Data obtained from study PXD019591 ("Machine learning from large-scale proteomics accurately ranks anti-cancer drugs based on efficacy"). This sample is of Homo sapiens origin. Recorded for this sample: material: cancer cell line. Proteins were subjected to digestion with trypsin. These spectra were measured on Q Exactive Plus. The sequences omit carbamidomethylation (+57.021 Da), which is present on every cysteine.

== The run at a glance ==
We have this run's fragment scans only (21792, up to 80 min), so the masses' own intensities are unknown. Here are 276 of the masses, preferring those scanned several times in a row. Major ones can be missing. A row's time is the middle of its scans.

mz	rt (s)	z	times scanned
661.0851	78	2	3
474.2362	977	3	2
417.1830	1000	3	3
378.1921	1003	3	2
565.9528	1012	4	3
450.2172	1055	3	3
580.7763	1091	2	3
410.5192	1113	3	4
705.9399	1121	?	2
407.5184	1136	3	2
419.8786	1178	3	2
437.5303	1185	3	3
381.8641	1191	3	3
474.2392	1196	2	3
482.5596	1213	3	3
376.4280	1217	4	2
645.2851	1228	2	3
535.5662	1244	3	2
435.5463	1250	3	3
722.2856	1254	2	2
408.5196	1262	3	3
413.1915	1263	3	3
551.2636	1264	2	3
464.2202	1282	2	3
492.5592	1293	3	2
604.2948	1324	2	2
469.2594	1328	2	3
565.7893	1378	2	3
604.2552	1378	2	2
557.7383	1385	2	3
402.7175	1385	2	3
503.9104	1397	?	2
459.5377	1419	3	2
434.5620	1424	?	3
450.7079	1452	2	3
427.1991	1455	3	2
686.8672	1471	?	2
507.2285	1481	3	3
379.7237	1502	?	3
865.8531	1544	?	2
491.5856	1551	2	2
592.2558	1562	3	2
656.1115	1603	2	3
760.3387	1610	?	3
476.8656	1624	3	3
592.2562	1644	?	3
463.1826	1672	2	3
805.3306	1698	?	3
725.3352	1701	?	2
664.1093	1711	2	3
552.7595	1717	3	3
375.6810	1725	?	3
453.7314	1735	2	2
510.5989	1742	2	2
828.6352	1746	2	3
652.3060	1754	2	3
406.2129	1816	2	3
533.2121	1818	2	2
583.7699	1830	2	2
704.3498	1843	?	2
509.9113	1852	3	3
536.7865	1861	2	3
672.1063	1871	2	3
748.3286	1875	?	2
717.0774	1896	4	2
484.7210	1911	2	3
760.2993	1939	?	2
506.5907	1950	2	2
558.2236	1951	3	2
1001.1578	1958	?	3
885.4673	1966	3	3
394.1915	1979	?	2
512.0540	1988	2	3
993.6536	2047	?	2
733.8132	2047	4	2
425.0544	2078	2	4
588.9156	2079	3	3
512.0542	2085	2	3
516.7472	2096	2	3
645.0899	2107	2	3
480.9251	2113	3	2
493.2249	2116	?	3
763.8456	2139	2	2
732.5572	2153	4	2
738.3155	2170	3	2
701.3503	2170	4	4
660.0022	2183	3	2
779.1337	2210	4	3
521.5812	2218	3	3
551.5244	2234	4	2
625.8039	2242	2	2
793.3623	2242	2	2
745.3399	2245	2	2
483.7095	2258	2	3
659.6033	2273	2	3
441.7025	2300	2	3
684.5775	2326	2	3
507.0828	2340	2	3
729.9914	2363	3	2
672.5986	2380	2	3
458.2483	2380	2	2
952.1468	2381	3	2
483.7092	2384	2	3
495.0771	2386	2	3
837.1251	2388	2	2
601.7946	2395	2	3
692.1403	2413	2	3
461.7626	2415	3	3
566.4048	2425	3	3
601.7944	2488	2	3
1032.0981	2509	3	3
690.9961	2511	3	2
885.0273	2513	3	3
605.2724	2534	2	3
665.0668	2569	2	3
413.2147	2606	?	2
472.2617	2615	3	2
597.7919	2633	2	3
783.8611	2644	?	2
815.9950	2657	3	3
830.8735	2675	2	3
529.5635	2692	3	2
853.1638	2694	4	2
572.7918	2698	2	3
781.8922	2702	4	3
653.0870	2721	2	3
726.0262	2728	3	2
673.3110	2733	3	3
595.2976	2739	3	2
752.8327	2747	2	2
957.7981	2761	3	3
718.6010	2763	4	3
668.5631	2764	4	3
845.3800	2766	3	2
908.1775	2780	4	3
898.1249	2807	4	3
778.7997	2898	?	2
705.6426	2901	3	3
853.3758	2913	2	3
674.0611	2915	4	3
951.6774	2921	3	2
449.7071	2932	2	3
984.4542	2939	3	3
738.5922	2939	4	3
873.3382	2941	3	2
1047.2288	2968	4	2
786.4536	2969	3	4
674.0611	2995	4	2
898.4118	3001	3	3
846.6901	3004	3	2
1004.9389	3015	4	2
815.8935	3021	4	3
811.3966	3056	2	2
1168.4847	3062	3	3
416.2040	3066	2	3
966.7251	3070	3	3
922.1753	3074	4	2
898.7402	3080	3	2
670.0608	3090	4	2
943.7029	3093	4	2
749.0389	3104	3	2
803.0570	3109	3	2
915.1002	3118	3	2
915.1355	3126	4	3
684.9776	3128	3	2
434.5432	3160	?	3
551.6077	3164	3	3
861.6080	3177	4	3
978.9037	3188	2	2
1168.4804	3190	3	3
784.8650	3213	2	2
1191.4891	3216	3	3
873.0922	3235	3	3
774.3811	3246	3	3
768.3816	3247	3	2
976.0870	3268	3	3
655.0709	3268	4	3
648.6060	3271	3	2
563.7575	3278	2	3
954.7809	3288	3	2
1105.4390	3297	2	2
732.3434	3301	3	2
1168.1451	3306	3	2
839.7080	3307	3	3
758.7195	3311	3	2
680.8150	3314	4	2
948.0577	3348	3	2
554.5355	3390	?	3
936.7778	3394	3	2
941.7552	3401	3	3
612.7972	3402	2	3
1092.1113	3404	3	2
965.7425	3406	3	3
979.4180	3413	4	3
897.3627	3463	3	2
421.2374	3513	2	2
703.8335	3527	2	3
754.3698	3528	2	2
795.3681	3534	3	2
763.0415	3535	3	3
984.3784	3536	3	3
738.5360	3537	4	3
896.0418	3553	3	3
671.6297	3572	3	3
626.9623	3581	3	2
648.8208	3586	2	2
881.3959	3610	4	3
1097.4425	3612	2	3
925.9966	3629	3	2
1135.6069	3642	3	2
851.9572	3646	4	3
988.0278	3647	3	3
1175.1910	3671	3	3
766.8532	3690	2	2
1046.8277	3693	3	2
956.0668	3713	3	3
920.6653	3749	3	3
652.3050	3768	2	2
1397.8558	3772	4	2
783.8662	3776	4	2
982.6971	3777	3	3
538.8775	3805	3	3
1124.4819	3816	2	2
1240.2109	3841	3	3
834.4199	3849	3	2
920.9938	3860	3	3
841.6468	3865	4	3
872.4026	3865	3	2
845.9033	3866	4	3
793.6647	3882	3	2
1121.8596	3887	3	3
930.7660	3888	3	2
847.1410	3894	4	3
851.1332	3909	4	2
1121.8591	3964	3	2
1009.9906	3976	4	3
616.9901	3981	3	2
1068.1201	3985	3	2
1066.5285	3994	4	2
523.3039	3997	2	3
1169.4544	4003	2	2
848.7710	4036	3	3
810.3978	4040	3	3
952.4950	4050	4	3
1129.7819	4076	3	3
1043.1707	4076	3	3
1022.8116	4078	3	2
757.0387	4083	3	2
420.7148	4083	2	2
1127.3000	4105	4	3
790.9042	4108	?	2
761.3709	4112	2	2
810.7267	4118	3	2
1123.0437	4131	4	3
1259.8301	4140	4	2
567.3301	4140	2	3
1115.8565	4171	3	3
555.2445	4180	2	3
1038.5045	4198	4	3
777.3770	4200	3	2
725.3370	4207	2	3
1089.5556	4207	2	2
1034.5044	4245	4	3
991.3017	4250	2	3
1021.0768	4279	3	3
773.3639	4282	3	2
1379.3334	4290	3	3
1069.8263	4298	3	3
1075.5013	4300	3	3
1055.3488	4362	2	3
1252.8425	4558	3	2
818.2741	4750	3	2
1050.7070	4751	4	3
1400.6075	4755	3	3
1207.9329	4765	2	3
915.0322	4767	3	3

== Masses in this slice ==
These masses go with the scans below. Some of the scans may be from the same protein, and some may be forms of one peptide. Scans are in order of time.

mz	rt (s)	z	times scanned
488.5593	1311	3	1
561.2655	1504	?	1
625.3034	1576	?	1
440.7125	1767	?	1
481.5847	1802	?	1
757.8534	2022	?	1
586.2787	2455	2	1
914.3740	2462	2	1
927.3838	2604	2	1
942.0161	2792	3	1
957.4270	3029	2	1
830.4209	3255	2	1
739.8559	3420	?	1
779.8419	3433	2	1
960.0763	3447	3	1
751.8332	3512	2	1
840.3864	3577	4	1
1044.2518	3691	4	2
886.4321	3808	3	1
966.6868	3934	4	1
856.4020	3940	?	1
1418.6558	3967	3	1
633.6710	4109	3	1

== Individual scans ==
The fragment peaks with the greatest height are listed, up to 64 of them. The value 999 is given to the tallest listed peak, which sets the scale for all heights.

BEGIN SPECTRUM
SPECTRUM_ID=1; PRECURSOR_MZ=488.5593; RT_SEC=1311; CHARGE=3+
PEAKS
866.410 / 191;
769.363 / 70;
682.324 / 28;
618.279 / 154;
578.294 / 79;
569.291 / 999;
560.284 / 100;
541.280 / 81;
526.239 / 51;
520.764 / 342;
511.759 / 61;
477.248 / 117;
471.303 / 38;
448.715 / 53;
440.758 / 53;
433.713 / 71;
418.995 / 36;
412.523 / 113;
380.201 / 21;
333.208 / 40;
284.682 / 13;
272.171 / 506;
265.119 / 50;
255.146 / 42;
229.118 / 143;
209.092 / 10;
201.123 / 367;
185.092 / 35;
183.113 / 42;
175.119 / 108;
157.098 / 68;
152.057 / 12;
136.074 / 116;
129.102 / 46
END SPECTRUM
Proposed sequence: VEPSSQSPGRS[+79.9663]PR
ID confidence: moderate
Next best: VEPSSQS[+79.9663]PGRSPR [very weak]
Same sequence; the site is what is uncertain.
Protein: ELKS/Rab6-interacting/CAST family member 1 (ERC1, Q8IUD2)
Peak labels, taking the likeliest candidate: {"y11-H3PO4++": 569.291, "y2+": 272.171, "a2+": 201.123, "y10-H3PO4++": 520.764, "y11++": 618.279, "b2+": 229.118, "y9-H3PO4++": 477.248, "y11+++": 412.523, "y1+": 175.119, "internal PS-CO": 157.098, "y9++": 526.239, "y2-NH3+": 255.146, "internal PS": 185.092}

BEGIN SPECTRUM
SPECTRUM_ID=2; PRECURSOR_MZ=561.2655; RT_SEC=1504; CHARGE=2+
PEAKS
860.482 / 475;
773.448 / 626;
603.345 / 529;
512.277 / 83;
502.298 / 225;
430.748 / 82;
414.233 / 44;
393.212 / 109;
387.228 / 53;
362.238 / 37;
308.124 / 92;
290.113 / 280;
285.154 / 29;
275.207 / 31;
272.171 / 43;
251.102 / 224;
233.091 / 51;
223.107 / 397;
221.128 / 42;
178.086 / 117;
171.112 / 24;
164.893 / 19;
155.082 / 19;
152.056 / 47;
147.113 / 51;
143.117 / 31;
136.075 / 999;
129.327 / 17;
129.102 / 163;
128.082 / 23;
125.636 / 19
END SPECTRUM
Proposed sequence: YSGLTAS[+79.9663]SKK
ID confidence: strong
Next best: none
Protein: Uncharacterized protein KIAA1143 (KIAA1143, Q96AT1)
Peak labels: {"imm. Y": 136.075, "y8-H3PO4+": 773.448, "y6-H3PO4+": 603.345, "y9-H3PO4+": 860.482, "a2+": 223.107, "b3-H2O+": 290.113, "y5-H3PO4+": 502.298, "b2+": 251.102, "y1-H2O+": 129.102, "b3+": 308.124, "precursor-H3PO4++": 512.277, "y9-H3PO4++": 430.748, "y8-H3PO4++": 387.228, "b2-H2O+": 233.091, "y1+": 147.113, "y3+": 362.238, "y2+": 275.207, "internal GL-CO": 143.117, "internal GL": 171.112}

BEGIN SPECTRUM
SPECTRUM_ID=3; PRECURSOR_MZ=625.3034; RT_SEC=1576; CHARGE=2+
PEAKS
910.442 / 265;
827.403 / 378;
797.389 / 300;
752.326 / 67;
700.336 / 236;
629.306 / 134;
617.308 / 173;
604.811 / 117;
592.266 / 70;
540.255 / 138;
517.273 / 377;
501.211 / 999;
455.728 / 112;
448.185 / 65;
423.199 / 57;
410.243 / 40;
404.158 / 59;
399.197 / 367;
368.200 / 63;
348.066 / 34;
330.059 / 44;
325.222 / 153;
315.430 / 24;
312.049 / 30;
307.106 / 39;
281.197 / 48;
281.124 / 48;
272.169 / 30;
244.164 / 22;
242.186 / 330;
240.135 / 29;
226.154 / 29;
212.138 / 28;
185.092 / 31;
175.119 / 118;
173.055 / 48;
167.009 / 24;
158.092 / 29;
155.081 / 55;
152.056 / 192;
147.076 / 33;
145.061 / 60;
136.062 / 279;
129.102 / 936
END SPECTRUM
Proposed sequence: LKT[+79.9663]PTKPPCQ
ID confidence: very strong
Next best: none
Protein: E1A-binding protein p400 (EP400, Q96L91)
Peak labels: {"y4+": 501.211, "y7+": 827.403, "b2+": 242.186, "y8-H3PO4+": 910.442, "b3-H3PO4+": 325.222, "y5+": 629.306, "y8-H3PO4++": 455.728, "y3+": 404.158, "b3+": 423.199, "y2+": 307.106, "y1+": 147.076}

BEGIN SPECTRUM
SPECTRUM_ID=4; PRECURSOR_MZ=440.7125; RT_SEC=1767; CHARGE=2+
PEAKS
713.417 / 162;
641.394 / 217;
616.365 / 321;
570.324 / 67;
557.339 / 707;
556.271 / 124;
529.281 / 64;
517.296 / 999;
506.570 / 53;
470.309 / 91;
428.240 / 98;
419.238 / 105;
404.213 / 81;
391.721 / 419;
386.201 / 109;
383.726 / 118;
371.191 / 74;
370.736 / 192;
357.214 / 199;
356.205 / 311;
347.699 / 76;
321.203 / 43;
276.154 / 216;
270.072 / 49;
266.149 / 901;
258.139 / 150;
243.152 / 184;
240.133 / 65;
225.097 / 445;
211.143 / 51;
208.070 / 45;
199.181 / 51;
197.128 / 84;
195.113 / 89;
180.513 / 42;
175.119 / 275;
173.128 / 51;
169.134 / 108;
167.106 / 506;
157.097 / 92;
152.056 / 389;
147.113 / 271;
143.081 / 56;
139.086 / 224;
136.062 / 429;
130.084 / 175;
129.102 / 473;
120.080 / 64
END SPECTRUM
Proposed sequence: S[+79.9663]PVLQEK
ID confidence: very strong
Next best: none
Protein: Zinc finger protein 316 (ZNF316, A6NFI3)
Peak labels: {"y4+": 517.296, "b3-H3PO4+": 266.149, "y1-H2O+": 129.102, "precursor-H3PO4++": 391.721, "y5+": 616.365, "y1+": 147.113, "y2+": 276.154, "y6++": 357.214, "y1-NH3+": 130.084, "y6+": 713.417, "y3-H2O+": 386.201, "y3+": 404.213, "internal LQE": 371.191}

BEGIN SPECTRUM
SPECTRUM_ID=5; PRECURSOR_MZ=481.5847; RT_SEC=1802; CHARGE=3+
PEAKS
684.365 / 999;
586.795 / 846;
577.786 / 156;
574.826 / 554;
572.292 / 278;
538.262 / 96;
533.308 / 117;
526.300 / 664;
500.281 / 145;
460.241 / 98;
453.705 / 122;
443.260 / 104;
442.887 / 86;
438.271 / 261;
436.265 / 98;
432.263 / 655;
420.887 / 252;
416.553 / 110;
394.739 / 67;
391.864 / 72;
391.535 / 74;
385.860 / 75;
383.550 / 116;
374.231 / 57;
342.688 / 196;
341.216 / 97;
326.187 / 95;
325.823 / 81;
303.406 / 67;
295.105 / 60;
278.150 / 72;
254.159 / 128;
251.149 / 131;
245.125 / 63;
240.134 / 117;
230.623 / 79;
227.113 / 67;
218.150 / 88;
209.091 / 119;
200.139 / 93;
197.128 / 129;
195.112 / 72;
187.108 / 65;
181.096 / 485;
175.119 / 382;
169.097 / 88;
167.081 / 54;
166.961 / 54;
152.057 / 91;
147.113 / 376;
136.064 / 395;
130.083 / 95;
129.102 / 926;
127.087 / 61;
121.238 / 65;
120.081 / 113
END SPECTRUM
Proposed sequence: IT[+79.9663]PPAAKPGSPQAK
ID confidence: very strong
Next best: none
Protein: Nuclear pore complex protein Nup214 (NUP214, P35658)
Peak labels: {"y7+": 684.365, "y1-H2O+": 129.102, "y11++": 526.300, "y12++": 574.826, "y1+": 147.113, "y7++": 342.688, "b11-H3PO4++": 500.281, "b2-H3PO4+": 197.128, "internal PAA": 240.134, "b6-H3PO4+": 533.308, "y12+++": 383.550, "y4+": 443.260, "internal PGSPQA": 538.262, "y2-H2O+": 200.139, "y2+": 218.150, "b2+": 295.105}

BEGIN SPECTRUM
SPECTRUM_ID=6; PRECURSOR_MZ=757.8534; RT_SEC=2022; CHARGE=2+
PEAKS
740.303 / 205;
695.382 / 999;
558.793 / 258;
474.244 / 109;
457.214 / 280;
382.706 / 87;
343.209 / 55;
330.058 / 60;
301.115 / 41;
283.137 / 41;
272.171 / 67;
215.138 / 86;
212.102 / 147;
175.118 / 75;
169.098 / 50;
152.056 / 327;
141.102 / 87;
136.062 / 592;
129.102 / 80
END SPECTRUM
Proposed sequence: APNPTATS[+79.9663]PPASAPR
ID confidence: moderate
Next best: APNPT[+79.9663]ATSPPASAPR [very weak]; APNPTAT[+79.9663]SPPASAPR [very weak]
Same sequence; the site is what is uncertain.
Protein: Coiled-coil domain-containing protein 71 (CCDC71, Q8IV32)
Peak labels, taking the likeliest candidate: {"y7+": 695.382, "internal PN": 212.102, "y8-H3PO4++": 382.706, "a2+": 141.102, "y1+": 175.118, "y2+": 272.171, "y3+": 343.209, "b2+": 169.098, "b3+": 283.137}

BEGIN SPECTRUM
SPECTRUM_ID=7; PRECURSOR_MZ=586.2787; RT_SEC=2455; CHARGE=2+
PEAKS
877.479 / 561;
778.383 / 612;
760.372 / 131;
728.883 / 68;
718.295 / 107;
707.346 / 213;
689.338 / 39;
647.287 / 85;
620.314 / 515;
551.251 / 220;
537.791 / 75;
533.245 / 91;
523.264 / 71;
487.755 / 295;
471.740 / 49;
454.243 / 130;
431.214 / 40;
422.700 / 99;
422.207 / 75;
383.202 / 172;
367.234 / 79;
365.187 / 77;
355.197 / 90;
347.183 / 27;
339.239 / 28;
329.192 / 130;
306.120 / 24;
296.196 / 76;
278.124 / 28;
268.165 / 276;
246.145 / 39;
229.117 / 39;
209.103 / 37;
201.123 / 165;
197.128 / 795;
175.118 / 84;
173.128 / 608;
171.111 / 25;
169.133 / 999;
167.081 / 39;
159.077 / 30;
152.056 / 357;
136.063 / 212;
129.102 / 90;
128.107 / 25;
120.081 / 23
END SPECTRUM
Proposed sequence: VPVASPS[+79.9663]AHNI
ID confidence: strong
Next best: none
Protein: Serine/threonine-protein kinase MARK2 (MARK2, Q7KZI7)
Peak labels: {"a2+": 169.133, "b2+": 197.128, "y8-H3PO4+": 778.383, "y6-H3PO4+": 620.314, "y10-H3PO4++": 487.755, "internal PVA": 268.165, "y7-H3PO4+": 707.346, "y3+": 383.202, "y4+": 454.243, "y6+": 718.295, "internal PVAS": 355.197, "b4+": 367.234, "b3+": 296.196, "y5-H3PO4+": 523.264, "b10-H3PO4++": 471.740, "y2-NH3+": 229.117, "y2+": 246.145, "internal AH": 209.103, "internal AS": 159.077, "a4+": 339.239, "internal VA": 171.111}

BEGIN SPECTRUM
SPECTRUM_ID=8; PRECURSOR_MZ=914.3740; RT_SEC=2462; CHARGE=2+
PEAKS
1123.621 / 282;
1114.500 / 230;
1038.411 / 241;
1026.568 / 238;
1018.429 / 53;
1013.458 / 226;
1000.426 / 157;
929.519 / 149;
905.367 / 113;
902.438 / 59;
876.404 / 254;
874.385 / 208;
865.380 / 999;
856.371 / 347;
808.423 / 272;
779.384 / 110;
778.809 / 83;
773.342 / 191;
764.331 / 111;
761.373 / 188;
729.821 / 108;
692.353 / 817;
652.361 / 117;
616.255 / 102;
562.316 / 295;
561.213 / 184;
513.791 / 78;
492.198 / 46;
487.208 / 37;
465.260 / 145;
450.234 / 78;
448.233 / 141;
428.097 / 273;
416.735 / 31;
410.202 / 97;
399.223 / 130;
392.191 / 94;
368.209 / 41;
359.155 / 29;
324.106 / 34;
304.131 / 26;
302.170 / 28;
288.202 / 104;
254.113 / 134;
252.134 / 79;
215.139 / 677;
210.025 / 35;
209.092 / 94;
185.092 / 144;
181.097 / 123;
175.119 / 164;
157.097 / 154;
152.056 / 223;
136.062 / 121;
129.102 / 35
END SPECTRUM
Proposed sequence: SPSSQETHDS[+79.9663]PFCLR
ID confidence: very strong
Next best: none
Protein: DEP domain-containing mTOR-interacting protein (DEPTOR, Q8TB45)
Peak labels: {"precursor-H3PO4++": 865.380, "y5+": 692.353, "y7-H3PO4+": 876.404, "b10-H3PO4+": 1038.411, "y9-H3PO4+": 1114.500, "y8-H3PO4+": 1013.458, "y13-H3PO4++": 773.342, "y6-H3PO4+": 761.373, "y1+": 175.119, "a2+": 157.097, "b2+": 185.092, "y3+": 448.233, "b3-H2O+": 254.113, "precursor-H2O++": 905.367, "y12-H3PO4++": 729.821, "y2+": 288.202, "b6+": 616.255, "y12++": 778.809, "b5+": 487.208, "b4+": 359.155}

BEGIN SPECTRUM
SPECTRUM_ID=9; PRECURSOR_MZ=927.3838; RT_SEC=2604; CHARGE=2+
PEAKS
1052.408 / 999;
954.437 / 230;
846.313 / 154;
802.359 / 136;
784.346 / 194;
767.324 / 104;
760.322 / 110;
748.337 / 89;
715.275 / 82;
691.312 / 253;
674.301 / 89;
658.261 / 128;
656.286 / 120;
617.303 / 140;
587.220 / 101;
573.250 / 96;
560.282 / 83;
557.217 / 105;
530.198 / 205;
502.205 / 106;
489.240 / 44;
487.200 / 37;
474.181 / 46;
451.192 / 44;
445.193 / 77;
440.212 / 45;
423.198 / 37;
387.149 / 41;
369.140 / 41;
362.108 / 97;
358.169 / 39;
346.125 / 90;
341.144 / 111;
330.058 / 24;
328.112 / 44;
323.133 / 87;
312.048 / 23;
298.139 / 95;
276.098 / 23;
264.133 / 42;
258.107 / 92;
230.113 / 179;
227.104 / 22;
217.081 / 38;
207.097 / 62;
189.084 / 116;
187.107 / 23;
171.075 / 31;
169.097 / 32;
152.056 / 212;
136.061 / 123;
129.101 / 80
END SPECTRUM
Proposed sequence: VSEEQTQPPS[+79.9663]PAGAGMST
ID confidence: strong
Next best: none
Protein: Gamma-interferon-inducible protein 16 (IFI16, Q16666)
Peak labels: {"y11+": 1052.408, "y8+": 691.312, "y11-H3PO4+": 954.437, "internal PPS[+79.9663]PA": 530.198, "b7-H2O+": 784.346, "internal QT": 230.113, "b7+": 802.359, "b6-H2O+": 656.286, "y2-H2O+": 189.084, "y9-H3PO4+": 760.322, "internal PPS[+79.9663]PAG": 587.220, "internal PPS[+79.9663]": 362.108, "b5+": 573.250, "b3-H2O+": 298.139, "internal EQ": 258.107, "internal SEE": 346.125, "b6+": 674.301, "b4+": 445.193, "y2+": 207.097, "internal SEEQ": 474.181, "internal SEE-H2O": 328.112, "internal EEQ-H2O": 369.140, "internal EEQ": 387.149, "internal QTQ": 358.169, "internal SE": 217.081, "b2-H2O+": 169.097, "b2+": 187.107}

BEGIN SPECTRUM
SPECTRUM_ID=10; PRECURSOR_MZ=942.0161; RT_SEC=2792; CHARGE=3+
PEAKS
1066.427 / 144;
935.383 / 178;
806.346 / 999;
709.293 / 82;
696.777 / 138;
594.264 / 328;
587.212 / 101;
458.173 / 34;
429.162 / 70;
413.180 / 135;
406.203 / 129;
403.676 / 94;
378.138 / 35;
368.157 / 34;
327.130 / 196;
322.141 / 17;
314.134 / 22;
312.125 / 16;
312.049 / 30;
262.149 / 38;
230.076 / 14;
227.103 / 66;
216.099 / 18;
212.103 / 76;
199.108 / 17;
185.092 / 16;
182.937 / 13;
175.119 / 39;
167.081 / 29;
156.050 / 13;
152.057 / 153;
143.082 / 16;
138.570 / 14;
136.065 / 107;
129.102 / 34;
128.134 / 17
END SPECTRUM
Proposed sequence: QNST[+79.9663]PESDYDNTPNDMEPDGMGSSR
ID confidence: very weak
Next best: QNS[+79.9663]TPESDYDNTPNDMEPDGMGSSR [very weak]; QNSTPESDYDNT[+79.9663]PNDMEPDGMGSSR [very weak]; QNSTPES[+79.9663]DYDNTPNDMEPDGMGSSR [very weak]
Same sequence; the site is what is uncertain.
Protein: ARF GTPase-activating protein GIT2 (GIT2, Q14161)
Peak labels, taking the likeliest candidate: {"y8+": 806.346, "y6+": 594.264, "internal PND": 327.130, "y9+": 935.383, "y10+": 1066.427, "y13++": 696.777, "b4-H3PO4+": 413.180, "y4+": 406.203, "internal PNDME": 587.212, "y8++": 403.676, "y7+": 709.293, "internal PN": 212.103, "internal PESD": 429.162, "internal PE": 227.103, "y1+": 175.119, "y2+": 262.149, "internal PES": 314.134, "internal NT": 216.099, "internal TP": 199.108, "b3-H2O+": 312.125, "internal DN": 230.076}

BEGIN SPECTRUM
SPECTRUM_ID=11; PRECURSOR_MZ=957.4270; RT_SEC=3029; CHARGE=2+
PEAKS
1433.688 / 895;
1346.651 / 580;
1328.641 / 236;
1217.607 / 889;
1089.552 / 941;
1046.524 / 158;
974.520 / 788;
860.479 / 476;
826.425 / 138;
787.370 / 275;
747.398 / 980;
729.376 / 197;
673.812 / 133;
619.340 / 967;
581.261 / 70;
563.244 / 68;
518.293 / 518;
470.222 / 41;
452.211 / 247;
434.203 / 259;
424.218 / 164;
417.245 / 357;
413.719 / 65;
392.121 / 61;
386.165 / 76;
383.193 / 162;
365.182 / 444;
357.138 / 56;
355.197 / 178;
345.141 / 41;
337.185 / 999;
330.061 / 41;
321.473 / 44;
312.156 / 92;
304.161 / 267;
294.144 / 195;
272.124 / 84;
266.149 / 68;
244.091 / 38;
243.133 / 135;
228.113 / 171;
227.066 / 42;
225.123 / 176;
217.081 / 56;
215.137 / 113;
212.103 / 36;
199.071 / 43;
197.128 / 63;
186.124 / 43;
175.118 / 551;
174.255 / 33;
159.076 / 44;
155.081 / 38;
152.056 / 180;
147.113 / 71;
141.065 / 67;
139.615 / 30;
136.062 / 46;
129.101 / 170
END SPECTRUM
Proposed sequence: ELS[+79.9663]ASEQDNLQTTLER
ID confidence: very strong
Next best: none
Protein: DNA repair protein complementing XP-C cells (XPC, Q01831)
Peak labels: {"y6+": 747.398, "y5+": 619.340, "y9+": 1089.552, "y12+": 1433.688, "y10+": 1217.607, "y8+": 974.520, "y11+": 1346.651, "y1+": 175.118, "y4+": 518.293, "y7+": 860.479, "y3+": 417.245, "y14-H3PO4++": 787.370, "y2+": 304.161, "y11-H2O+": 1328.641, "b2-H2O+": 225.123, "b4-H3PO4+": 383.193, "b2+": 243.133, "a2+": 215.137, "b3-H3PO4+": 312.156, "internal AS-H2O": 141.065, "b3-H2O+": 392.121, "internal SE": 217.081, "internal AS": 159.076, "internal SE-H2O": 199.071, "internal SEQ": 345.141, "b5-H3PO4+": 470.222, "internal QD": 244.091}

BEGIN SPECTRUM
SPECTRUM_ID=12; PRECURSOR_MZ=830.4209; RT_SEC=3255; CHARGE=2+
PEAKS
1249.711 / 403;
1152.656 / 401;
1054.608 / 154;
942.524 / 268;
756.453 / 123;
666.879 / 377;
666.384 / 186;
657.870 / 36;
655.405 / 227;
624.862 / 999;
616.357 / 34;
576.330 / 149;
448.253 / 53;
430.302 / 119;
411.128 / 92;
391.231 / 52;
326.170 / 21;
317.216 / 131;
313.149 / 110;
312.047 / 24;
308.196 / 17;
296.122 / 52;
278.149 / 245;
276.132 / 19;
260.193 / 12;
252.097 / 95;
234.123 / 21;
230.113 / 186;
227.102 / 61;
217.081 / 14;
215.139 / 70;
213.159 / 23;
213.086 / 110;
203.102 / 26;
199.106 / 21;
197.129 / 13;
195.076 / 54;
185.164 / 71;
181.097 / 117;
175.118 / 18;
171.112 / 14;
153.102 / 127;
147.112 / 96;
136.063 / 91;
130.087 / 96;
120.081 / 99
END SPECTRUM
Proposed sequence: unknown

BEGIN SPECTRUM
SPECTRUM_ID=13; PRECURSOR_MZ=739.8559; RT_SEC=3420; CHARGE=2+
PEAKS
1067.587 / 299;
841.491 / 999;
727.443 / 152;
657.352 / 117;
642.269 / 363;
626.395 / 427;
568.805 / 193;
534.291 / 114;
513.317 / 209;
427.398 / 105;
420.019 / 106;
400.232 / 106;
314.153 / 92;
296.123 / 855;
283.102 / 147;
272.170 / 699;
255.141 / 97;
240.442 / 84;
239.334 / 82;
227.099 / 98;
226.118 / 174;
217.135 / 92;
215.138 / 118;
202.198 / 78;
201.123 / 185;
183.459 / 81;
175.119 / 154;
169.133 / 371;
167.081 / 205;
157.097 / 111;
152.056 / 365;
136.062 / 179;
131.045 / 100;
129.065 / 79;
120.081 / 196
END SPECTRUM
Proposed sequence: LMS[+79.9663]PENTLLQPR
ID confidence: very strong
Next best: none
Protein: DEP domain-containing mTOR-interacting protein (DEPTOR, Q8TB45)
Peak labels: {"y7+": 841.491, "y2+": 272.170, "y5+": 626.395, "y9+": 1067.587, "y4+": 513.317, "y10-H3PO4++": 568.805, "internal QP": 226.118, "y1+": 175.119, "y6+": 727.443, "internal TL": 215.138, "y9++": 534.291, "y3+": 400.232, "y2-NH3+": 255.141, "a2+": 217.135, "b3-H3PO4+": 314.153}

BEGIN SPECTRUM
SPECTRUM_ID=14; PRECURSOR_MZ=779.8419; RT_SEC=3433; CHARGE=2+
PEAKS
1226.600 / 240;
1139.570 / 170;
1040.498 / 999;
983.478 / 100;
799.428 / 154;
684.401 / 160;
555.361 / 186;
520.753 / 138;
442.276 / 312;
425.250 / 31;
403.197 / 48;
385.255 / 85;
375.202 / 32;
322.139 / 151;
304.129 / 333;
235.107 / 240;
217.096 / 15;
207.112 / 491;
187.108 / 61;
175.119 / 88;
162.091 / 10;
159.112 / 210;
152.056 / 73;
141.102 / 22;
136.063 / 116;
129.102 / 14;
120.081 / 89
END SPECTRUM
Proposed sequence: SFSVGS[+79.9663]DDELGPIR
ID confidence: very strong
Next best: none
Protein: Rho GTPase-activating protein 35 (ARHGAP35, Q9NRY4)
Peak labels: {"y10-H3PO4+": 1040.498, "a2+": 207.112, "b3-H2O+": 304.129, "y4+": 442.276, "y12-H3PO4+": 1226.600, "b2+": 235.107, "internal SV-CO": 159.112, "y5+": 555.361, "y11-H3PO4+": 1139.570, "y6+": 684.401, "y7+": 799.428, "b3+": 322.139, "y10-H3PO4++": 520.753, "y9-H3PO4+": 983.478, "imm. F": 120.081, "y1+": 175.119, "y3+": 385.255, "internal SV": 187.108, "b4-H2O+": 403.197, "y4-NH3+": 425.250, "b2-H2O+": 217.096}

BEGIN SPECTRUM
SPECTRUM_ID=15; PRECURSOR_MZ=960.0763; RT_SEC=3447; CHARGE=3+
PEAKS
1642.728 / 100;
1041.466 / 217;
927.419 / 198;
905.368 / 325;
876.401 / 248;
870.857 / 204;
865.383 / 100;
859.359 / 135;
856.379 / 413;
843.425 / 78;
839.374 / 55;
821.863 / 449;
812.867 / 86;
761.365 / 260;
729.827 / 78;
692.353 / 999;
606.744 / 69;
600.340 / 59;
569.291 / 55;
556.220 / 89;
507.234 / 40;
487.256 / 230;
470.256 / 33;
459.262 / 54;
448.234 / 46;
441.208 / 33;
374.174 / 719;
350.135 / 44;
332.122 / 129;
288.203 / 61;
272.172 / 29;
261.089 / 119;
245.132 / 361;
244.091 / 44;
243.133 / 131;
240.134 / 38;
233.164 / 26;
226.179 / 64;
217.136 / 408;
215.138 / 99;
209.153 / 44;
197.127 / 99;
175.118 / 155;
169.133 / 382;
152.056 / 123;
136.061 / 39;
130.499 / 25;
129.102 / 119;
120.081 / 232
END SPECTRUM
Against scan 8, this peptide measures about 1050.47 Da heavier. Recurring here: scan 8's y1+, y2+, y3+ and y5+.
Proposed sequence: LMELLNEKS[+79.9663]PSSQETHDS[+79.9663]PFCLR
ID confidence: very strong
Next best: none
Protein: DEP domain-containing mTOR-interacting protein (DEPTOR, Q8TB45)
Peak labels: {"y5+": 692.353, "b3+": 374.174, "y14-H3PO4++": 821.863, "a2+": 217.136, "b2+": 245.132, "y15-H3PO4++": 905.368, "y6-H3PO4+": 761.365, "y7-H3PO4+": 876.401, "imm. F": 120.081, "b4+": 487.256, "y14++": 870.857, "precursor-H3PO4+++": 927.419, "y1+": 175.118, "y6+": 859.359, "internal EL": 243.133, "internal ME": 261.089, "y14-H3PO4+": 1642.728, "internal EL-CO": 215.138, "y8++": 556.220, "b7+": 843.425, "y12-H3PO4++": 729.827, "y9++": 606.744, "y2+": 288.203, "b5+": 600.340, "a4+": 459.262, "y3+": 448.234, "internal NE": 244.091, "y8-H3PO4++": 507.234}

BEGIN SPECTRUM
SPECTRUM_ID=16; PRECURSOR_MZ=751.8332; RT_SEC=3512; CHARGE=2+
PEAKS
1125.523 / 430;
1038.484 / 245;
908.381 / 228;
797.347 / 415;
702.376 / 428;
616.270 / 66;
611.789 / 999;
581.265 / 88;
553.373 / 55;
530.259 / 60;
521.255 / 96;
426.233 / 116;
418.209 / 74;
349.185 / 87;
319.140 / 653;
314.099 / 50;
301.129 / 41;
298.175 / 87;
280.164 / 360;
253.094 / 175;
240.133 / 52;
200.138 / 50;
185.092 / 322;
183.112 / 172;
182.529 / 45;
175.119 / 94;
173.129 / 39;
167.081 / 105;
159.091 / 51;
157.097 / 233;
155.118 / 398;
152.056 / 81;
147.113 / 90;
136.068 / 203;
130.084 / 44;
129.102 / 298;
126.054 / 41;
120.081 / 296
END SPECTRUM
Proposed sequence: S[+79.9663]IPSLQSEYVHY
ID confidence: very strong
Next best: none
Protein: Dual specificity protein phosphatase CDC14A (CDC14A, Q9UNH5)
Peak labels: {"y10++": 611.789, "y2+": 319.140, "y9+": 1125.523, "y6+": 797.347, "b3-H3PO4+": 280.164, "internal PS": 185.092, "y8+": 1038.484, "internal PS-CO": 157.097, "y7-NH3+": 908.381, "a2+": 253.094, "b2-H3PO4+": 183.112, "internal PSLQ": 426.233, "internal PS-H2O": 167.081, "y4+": 581.265, "internal IPS": 298.175, "y3+": 418.209, "y2-H2O+": 301.129}

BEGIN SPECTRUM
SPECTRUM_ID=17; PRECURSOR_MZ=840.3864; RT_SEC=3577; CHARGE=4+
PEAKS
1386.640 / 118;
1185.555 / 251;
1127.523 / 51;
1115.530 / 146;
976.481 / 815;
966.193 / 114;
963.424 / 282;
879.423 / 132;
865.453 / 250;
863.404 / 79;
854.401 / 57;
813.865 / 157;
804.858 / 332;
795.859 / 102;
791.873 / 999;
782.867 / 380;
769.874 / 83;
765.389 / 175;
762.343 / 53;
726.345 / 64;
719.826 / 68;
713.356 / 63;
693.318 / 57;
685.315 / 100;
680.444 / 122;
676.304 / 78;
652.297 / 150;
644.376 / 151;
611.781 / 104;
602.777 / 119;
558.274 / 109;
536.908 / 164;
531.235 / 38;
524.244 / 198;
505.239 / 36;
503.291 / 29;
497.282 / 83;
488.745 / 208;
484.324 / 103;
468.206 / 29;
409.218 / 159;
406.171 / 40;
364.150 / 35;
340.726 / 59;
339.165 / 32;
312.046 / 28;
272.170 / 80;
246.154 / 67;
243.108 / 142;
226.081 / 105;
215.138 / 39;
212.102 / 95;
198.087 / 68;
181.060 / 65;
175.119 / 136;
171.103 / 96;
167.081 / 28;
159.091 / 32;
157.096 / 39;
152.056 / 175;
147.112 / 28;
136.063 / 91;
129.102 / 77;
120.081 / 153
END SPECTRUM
Proposed sequence: QNPTVGSHCAGLFS[+79.9663]TSVLGGSSSAPNLQDYAR
ID confidence: very weak
Next best: QNPTVGS[+79.9663]HCAGLFSTSVLGGSSSAPNLQDYAR [very weak]; QNPT[+79.9663]VGSHCAGLFSTSVLGGSSSAPNLQDYAR [very weak]; QNPTVGSHCAGLFSTS[+79.9663]VLGGSSSAPNLQDYAR [very weak]
Same sequence; the site is what is uncertain.
Protein: Inositol hexakisphosphate and diphosphoinositol-pentakisphosphate kinase 2 (PPIP5K2, O43314)
Peak labels, taking the likeliest candidate: {"y8+": 976.481, "y8++": 488.745, "y4+": 524.244, "y6+": 765.389, "y3+": 409.218, "b16-H3PO4++": 813.865, "imm. F": 120.081, "y5+": 652.297, "b2+": 243.108, "y1+": 175.119, "y7+": 879.423, "b12-H2O++": 602.777, "b2-NH3+": 226.081, "b12++": 611.781, "b13++": 685.315, "internal NP": 212.102, "b17-H3PO4++": 863.404, "b13-H2O++": 676.304, "internal VG-CO": 129.102, "b14-H3PO4++": 719.826, "y2+": 246.154, "internal VG": 157.096}

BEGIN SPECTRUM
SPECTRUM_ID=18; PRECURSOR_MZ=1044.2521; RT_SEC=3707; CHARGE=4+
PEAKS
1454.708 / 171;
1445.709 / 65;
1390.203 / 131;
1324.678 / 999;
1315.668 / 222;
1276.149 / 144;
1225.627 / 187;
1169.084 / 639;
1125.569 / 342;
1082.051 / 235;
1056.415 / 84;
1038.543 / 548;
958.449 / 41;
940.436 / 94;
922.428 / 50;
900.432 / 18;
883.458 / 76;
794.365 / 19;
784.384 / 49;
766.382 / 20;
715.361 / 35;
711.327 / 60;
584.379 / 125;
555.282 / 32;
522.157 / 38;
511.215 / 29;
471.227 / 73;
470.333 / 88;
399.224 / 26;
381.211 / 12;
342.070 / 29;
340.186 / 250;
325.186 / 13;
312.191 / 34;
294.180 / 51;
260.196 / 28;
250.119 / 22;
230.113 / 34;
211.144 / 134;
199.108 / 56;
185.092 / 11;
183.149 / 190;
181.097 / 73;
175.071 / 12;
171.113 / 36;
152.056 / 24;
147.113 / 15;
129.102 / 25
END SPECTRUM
Proposed sequence: SSS[+79.9663]PTSSLTQPIEMPTLSSSPTEERPTVGPGQQDNPLLK
ID confidence: moderate
Next best: none
Protein: Lysine-specific demethylase 3B (KDM3B, Q7LBC6), if the peptide is right
Peak labels: {"y25++": 1324.678, "y22++": 1169.084, "y19++": 1038.543, "y21++": 1125.569, "internal PIE": 340.186, "y20++": 1082.051, "y25-H2O++": 1315.668, "internal PI-CO": 183.149, "y23++": 1225.627, "y27++": 1454.708, "y24++": 1276.149, "internal PI": 211.144, "y26++": 1390.203, "y5+": 584.379, "y4+": 470.333, "b10+": 1056.415, "y25+++": 883.458, "internal PT-H2O": 181.097, "internal PIEM": 471.227, "y27-H2O++": 1445.709, "internal PT": 199.108, "internal PTL-H2O": 294.180, "b10-H3PO4+": 958.449, "b5-H2O+": 522.157, "internal PT-CO": 171.113, "internal TQ": 230.113, "internal PTL": 312.191, "b3+": 342.070, "y2+": 260.196, "internal PTLS": 399.224, "y1-H2O+": 129.102, "y1+": 147.113, "internal NPL": 325.186, "b2+": 175.071, "internal SP": 185.092}

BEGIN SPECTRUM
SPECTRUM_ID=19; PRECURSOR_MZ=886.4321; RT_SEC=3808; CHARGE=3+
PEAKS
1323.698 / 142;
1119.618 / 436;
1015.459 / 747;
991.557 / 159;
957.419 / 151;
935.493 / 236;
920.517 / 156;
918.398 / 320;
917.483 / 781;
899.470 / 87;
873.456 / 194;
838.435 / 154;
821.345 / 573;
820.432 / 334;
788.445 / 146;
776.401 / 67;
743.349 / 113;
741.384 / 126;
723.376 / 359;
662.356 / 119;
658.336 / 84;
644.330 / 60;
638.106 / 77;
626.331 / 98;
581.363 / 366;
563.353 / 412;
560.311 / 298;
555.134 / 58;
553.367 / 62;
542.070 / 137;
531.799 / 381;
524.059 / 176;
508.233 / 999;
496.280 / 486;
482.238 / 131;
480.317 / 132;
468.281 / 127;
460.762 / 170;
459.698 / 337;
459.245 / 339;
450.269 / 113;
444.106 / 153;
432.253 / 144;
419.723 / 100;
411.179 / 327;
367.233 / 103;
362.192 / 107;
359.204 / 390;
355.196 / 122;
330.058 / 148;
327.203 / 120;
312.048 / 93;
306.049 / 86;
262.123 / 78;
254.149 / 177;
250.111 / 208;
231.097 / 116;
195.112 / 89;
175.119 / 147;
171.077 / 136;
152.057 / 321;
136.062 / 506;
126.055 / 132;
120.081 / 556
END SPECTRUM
Proposed sequence: TPGVLLPGAGGAAGFGMTSPPPPTS[+79.9663]PSR
ID confidence: moderate
Next best: TPGVLLPGAGGAAGFGMTSPPPPT[+79.9663]SPSR [very weak]
Same sequence; the site is what is uncertain.
Protein: E1A-binding protein p400 (EP400, Q96L91) (or a close relative)
Peak labels, taking the likeliest candidate: {"y9++": 508.233, "y9-H3PO4+": 917.483, "y9+": 1015.459, "y7+": 821.345, "imm. F": 120.081, "b14+": 1119.618, "b6-H2O+": 563.353, "y3+": 359.204, "b6+": 581.363, "y7-H3PO4+": 723.376, "y9-H3PO4++": 459.245, "y8-H3PO4+": 820.432, "y7++": 411.179, "y8+": 918.398, "internal PGV": 254.149, "b12+": 991.557, "b11+": 920.517, "y1+": 175.119, "b16+": 1323.698, "internal PGVLL": 480.317, "b5+": 468.281, "b4+": 355.196, "a4+": 327.203, "b5-H2O+": 450.269, "y7-H3PO4++": 362.192, "internal PGVL": 367.233, "y6-H3PO4+": 626.331, "internal PP": 195.112, "a6+": 553.367}

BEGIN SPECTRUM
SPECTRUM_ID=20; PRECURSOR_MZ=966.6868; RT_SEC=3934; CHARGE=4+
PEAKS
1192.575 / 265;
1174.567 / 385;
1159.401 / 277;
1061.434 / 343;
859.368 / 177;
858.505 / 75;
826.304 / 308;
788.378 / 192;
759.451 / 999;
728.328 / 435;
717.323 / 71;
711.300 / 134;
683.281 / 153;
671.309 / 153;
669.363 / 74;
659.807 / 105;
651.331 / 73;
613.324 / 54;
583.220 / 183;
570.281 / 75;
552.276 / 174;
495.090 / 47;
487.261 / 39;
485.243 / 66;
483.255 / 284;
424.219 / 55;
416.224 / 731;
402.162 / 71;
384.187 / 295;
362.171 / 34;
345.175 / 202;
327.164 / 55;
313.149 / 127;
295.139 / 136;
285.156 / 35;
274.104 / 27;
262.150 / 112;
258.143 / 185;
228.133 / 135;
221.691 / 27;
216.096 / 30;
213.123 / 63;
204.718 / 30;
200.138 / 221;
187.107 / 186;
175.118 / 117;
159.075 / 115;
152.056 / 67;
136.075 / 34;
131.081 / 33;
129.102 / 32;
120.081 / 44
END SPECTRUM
Proposed sequence: SAVSPSTFNTSIPTNAVSVVSSVDSAQASDMGGES[+79.9663]PGSR
ID confidence: strong
Next best: none
Protein: Lipopolysaccharide-responsive and beige-like anchor protein (LRBA, P50851)
Peak labels: {"y4+": 416.224, "y8-H3PO4+": 728.328, "b12-H2O+": 1174.567, "y11-H3PO4+": 1061.434, "y8+": 826.304, "internal PTNA": 384.187, "internal PTNAV": 483.255, "y11+": 1159.401, "b12+": 1192.575, "b4+": 345.175, "internal VS": 187.107, "b3+": 258.143, "y5+": 583.220, "y9-H3PO4+": 859.368, "y7-H3PO4+": 671.309, "internal PTN-H2O": 295.139, "internal PTN": 313.149, "y1+": 175.118, "b2+": 159.075, "y2+": 262.150, "internal PTNAVS": 570.281, "internal DSAQ": 402.162, "y5-H3PO4+": 485.243, "b5-H2O+": 424.219, "b4-H2O+": 327.164, "imm. F": 120.081, "internal NAV": 285.156, "a2+": 131.081, "internal NT": 216.096, "internal DSA": 274.104}

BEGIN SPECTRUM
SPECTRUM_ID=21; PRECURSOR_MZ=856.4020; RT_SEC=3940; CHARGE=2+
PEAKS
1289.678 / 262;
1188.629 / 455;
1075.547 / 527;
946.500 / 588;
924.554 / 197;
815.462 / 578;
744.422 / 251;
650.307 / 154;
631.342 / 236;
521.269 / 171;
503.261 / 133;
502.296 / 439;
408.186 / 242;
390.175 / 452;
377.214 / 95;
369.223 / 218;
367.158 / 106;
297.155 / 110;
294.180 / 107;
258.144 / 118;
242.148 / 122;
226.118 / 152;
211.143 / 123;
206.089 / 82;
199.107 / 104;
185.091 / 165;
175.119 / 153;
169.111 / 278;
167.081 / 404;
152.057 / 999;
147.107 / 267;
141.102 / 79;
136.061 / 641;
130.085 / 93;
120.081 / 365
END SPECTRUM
Proposed sequence: SS[+79.9663]PATLEMAIENLQK
ID confidence: moderate
Next best: S[+79.9663]SPATLEMAIENLQK [very weak]
Same sequence; the site is what is uncertain.
Protein: DNA-binding protein RFX2 (RFX2, P48378)
Peak labels, taking the likeliest candidate: {"y8+": 946.500, "y7+": 815.462, "y9+": 1075.547, "y10+": 1188.629, "y4+": 502.296, "y11+": 1289.678, "y6+": 744.422, "y5+": 631.342, "y2-NH3+": 258.144, "y1-NH3+": 130.085}

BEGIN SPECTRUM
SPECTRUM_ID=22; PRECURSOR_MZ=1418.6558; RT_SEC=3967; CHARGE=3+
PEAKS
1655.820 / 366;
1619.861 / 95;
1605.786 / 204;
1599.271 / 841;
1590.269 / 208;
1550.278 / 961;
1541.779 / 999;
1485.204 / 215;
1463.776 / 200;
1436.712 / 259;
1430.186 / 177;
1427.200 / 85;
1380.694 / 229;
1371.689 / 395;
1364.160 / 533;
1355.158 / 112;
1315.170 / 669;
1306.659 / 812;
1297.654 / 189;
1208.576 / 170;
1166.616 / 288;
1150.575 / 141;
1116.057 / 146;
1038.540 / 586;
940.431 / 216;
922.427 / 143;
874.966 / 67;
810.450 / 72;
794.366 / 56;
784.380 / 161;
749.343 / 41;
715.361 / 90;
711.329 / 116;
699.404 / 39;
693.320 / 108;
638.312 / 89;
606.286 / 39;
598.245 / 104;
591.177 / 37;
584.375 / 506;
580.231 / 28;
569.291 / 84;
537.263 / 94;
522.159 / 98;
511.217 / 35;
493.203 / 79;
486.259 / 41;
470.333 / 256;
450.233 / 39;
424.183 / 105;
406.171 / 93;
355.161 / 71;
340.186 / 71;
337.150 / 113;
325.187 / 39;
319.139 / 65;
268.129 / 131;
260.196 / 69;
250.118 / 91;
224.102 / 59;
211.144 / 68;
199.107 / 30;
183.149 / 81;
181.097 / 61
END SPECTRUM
Proposed sequence: SSS[+79.9663]PTSSLTQPIEMPTLSSS[+79.9663]PTEERPTVGPGQQDNPLLK
ID confidence: very weak
Next best: S[+79.9663]SSPTSSLTQPIEMPTLSSS[+79.9663]PTEERPTVGPGQQDNPLLK [very weak]; SSS[+79.9663]PTSSLTQPIEMPTLS[+79.9663]SSPTEERPTVGPGQQDNPLLK [very weak]; SS[+79.9663]SPTSSLTQPIEMPTLSSS[+79.9663]PTEERPTVGPGQQDNPLLK [very weak]
Same sequence; the site is what is uncertain.
Protein: Lysine-specific demethylase 3B (KDM3B, Q7LBC6), if the peptide is right
Peak labels, taking the likeliest candidate: {"y19++": 1038.540, "y5+": 584.375, "y11+": 1166.616, "y4+": 470.333, "y14+": 1463.776, "y26++": 1430.186, "b5-H2O+": 522.159, "y15++": 810.450, "y2+": 260.196, "y16++": 874.966, "y6+": 699.404}

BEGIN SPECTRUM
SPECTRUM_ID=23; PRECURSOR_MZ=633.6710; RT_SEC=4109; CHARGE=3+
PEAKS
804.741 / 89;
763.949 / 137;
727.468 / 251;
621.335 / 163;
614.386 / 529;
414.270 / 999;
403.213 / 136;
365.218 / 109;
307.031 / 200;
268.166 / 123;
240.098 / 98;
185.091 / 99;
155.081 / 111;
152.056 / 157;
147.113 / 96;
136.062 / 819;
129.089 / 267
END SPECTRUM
Proposed sequence: QQPPLGPSS[+79.9663]SLLSLPGLK
ID confidence: very weak
Next best: QQPPLGPSSS[+79.9663]LLSLPGLK [very weak]; QQPPLGPS[+79.9663]SSLLSLPGLK [very weak]
Same sequence; the site is what is uncertain.
Protein: TBC1 domain family member 10B (TBC1D10B, Q4KMP7)
Peak labels, taking the likeliest candidate: {"y4+": 414.270, "y6+": 614.386, "y7+": 727.468, "b6+": 621.335, "internal PLG": 268.166, "internal GP": 155.081, "internal PPLG": 365.218, "internal PS": 185.091, "b2-NH3+": 240.098, "y1+": 147.113}

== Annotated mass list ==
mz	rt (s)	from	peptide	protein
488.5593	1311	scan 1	VEPSSQSPGRS[+79.9663]PR (site uncertain)	ERC1
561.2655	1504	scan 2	YSGLTAS[+79.9663]SKK	KIAA1143
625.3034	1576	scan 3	LKT[+79.9663]PTKPPCQ	EP400
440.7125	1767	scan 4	S[+79.9663]PVLQEK	ZNF316
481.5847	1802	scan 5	IT[+79.9663]PPAAKPGSPQAK	NUP214
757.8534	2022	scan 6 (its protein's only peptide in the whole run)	APNPTATS[+79.9663]PPASAPR (site uncertain)	CCDC71 (rests on one peptide)
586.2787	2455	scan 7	VPVASPS[+79.9663]AHNI	MARK2
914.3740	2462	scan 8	SPSSQETHDS[+79.9663]PFCLR	DEPTOR
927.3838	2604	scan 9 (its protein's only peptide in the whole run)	VSEEQTQPPS[+79.9663]PAGAGMST	IFI16 (rests on one peptide)
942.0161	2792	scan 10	QNST[+79.9663]PESDYDNTPNDMEPDGMGSSR (site uncertain)	GIT2
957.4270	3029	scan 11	ELS[+79.9663]ASEQDNLQTTLER	XPC
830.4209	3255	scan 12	unassigned	-
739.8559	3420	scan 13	LMS[+79.9663]PENTLLQPR	DEPTOR
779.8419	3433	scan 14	SFSVGS[+79.9663]DDELGPIR	ARHGAP35
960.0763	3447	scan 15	LMELLNEKS[+79.9663]PSSQETHDS[+79.9663]PFCLR	DEPTOR
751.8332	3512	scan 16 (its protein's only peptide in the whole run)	S[+79.9663]IPSLQSEYVHY	CDC14A (rests on one peptide)
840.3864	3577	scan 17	QNPTVGSHCAGLFS[+79.9663]TSVLGGSSSAPNLQDYAR (site uncertain)	PPIP5K2
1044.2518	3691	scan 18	SSS[+79.9663]PTSSLTQPIEMPTLSSSPTEERPTVGPGQQDNPLLK (uncertain)	KDM3B, if the peptide is right
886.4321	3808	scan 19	TPGVLLPGAGGAAGFGMTSPPPPTS[+79.9663]PSR (site uncertain)	EP400 (or a close relative)
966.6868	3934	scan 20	SAVSPSTFNTSIPTNAVSVVSSVDSAQASDMGGES[+79.9663]PGSR	LRBA
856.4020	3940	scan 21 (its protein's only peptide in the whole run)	SS[+79.9663]PATLEMAIENLQK (site uncertain)	RFX2 (rests on one peptide)
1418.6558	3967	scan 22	SSS[+79.9663]PTSSLTQPIEMPTLSSS[+79.9663]PTEERPTVGPGQQDNPLLK (only a guess)	KDM3B, if the peptide is right
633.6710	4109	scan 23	QQPPLGPSS[+79.9663]SLLSLPGLK (site uncertain)	TBC1D10B

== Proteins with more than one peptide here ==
- Scans 3 and 19: 2 peptides of E1A-binding protein p400 (EP400, Q96L91). These scans cover residues 297-324 and 3150-3159 of its 3159 residues. 1 of the peptides could also come from a close relative.
- Scans 8, 13 and 15: 3 peptides of DEP domain-containing mTOR-interacting protein (DEPTOR, Q8TB45). These scans cover residues 143-154 and 227-249 of its 409 residues.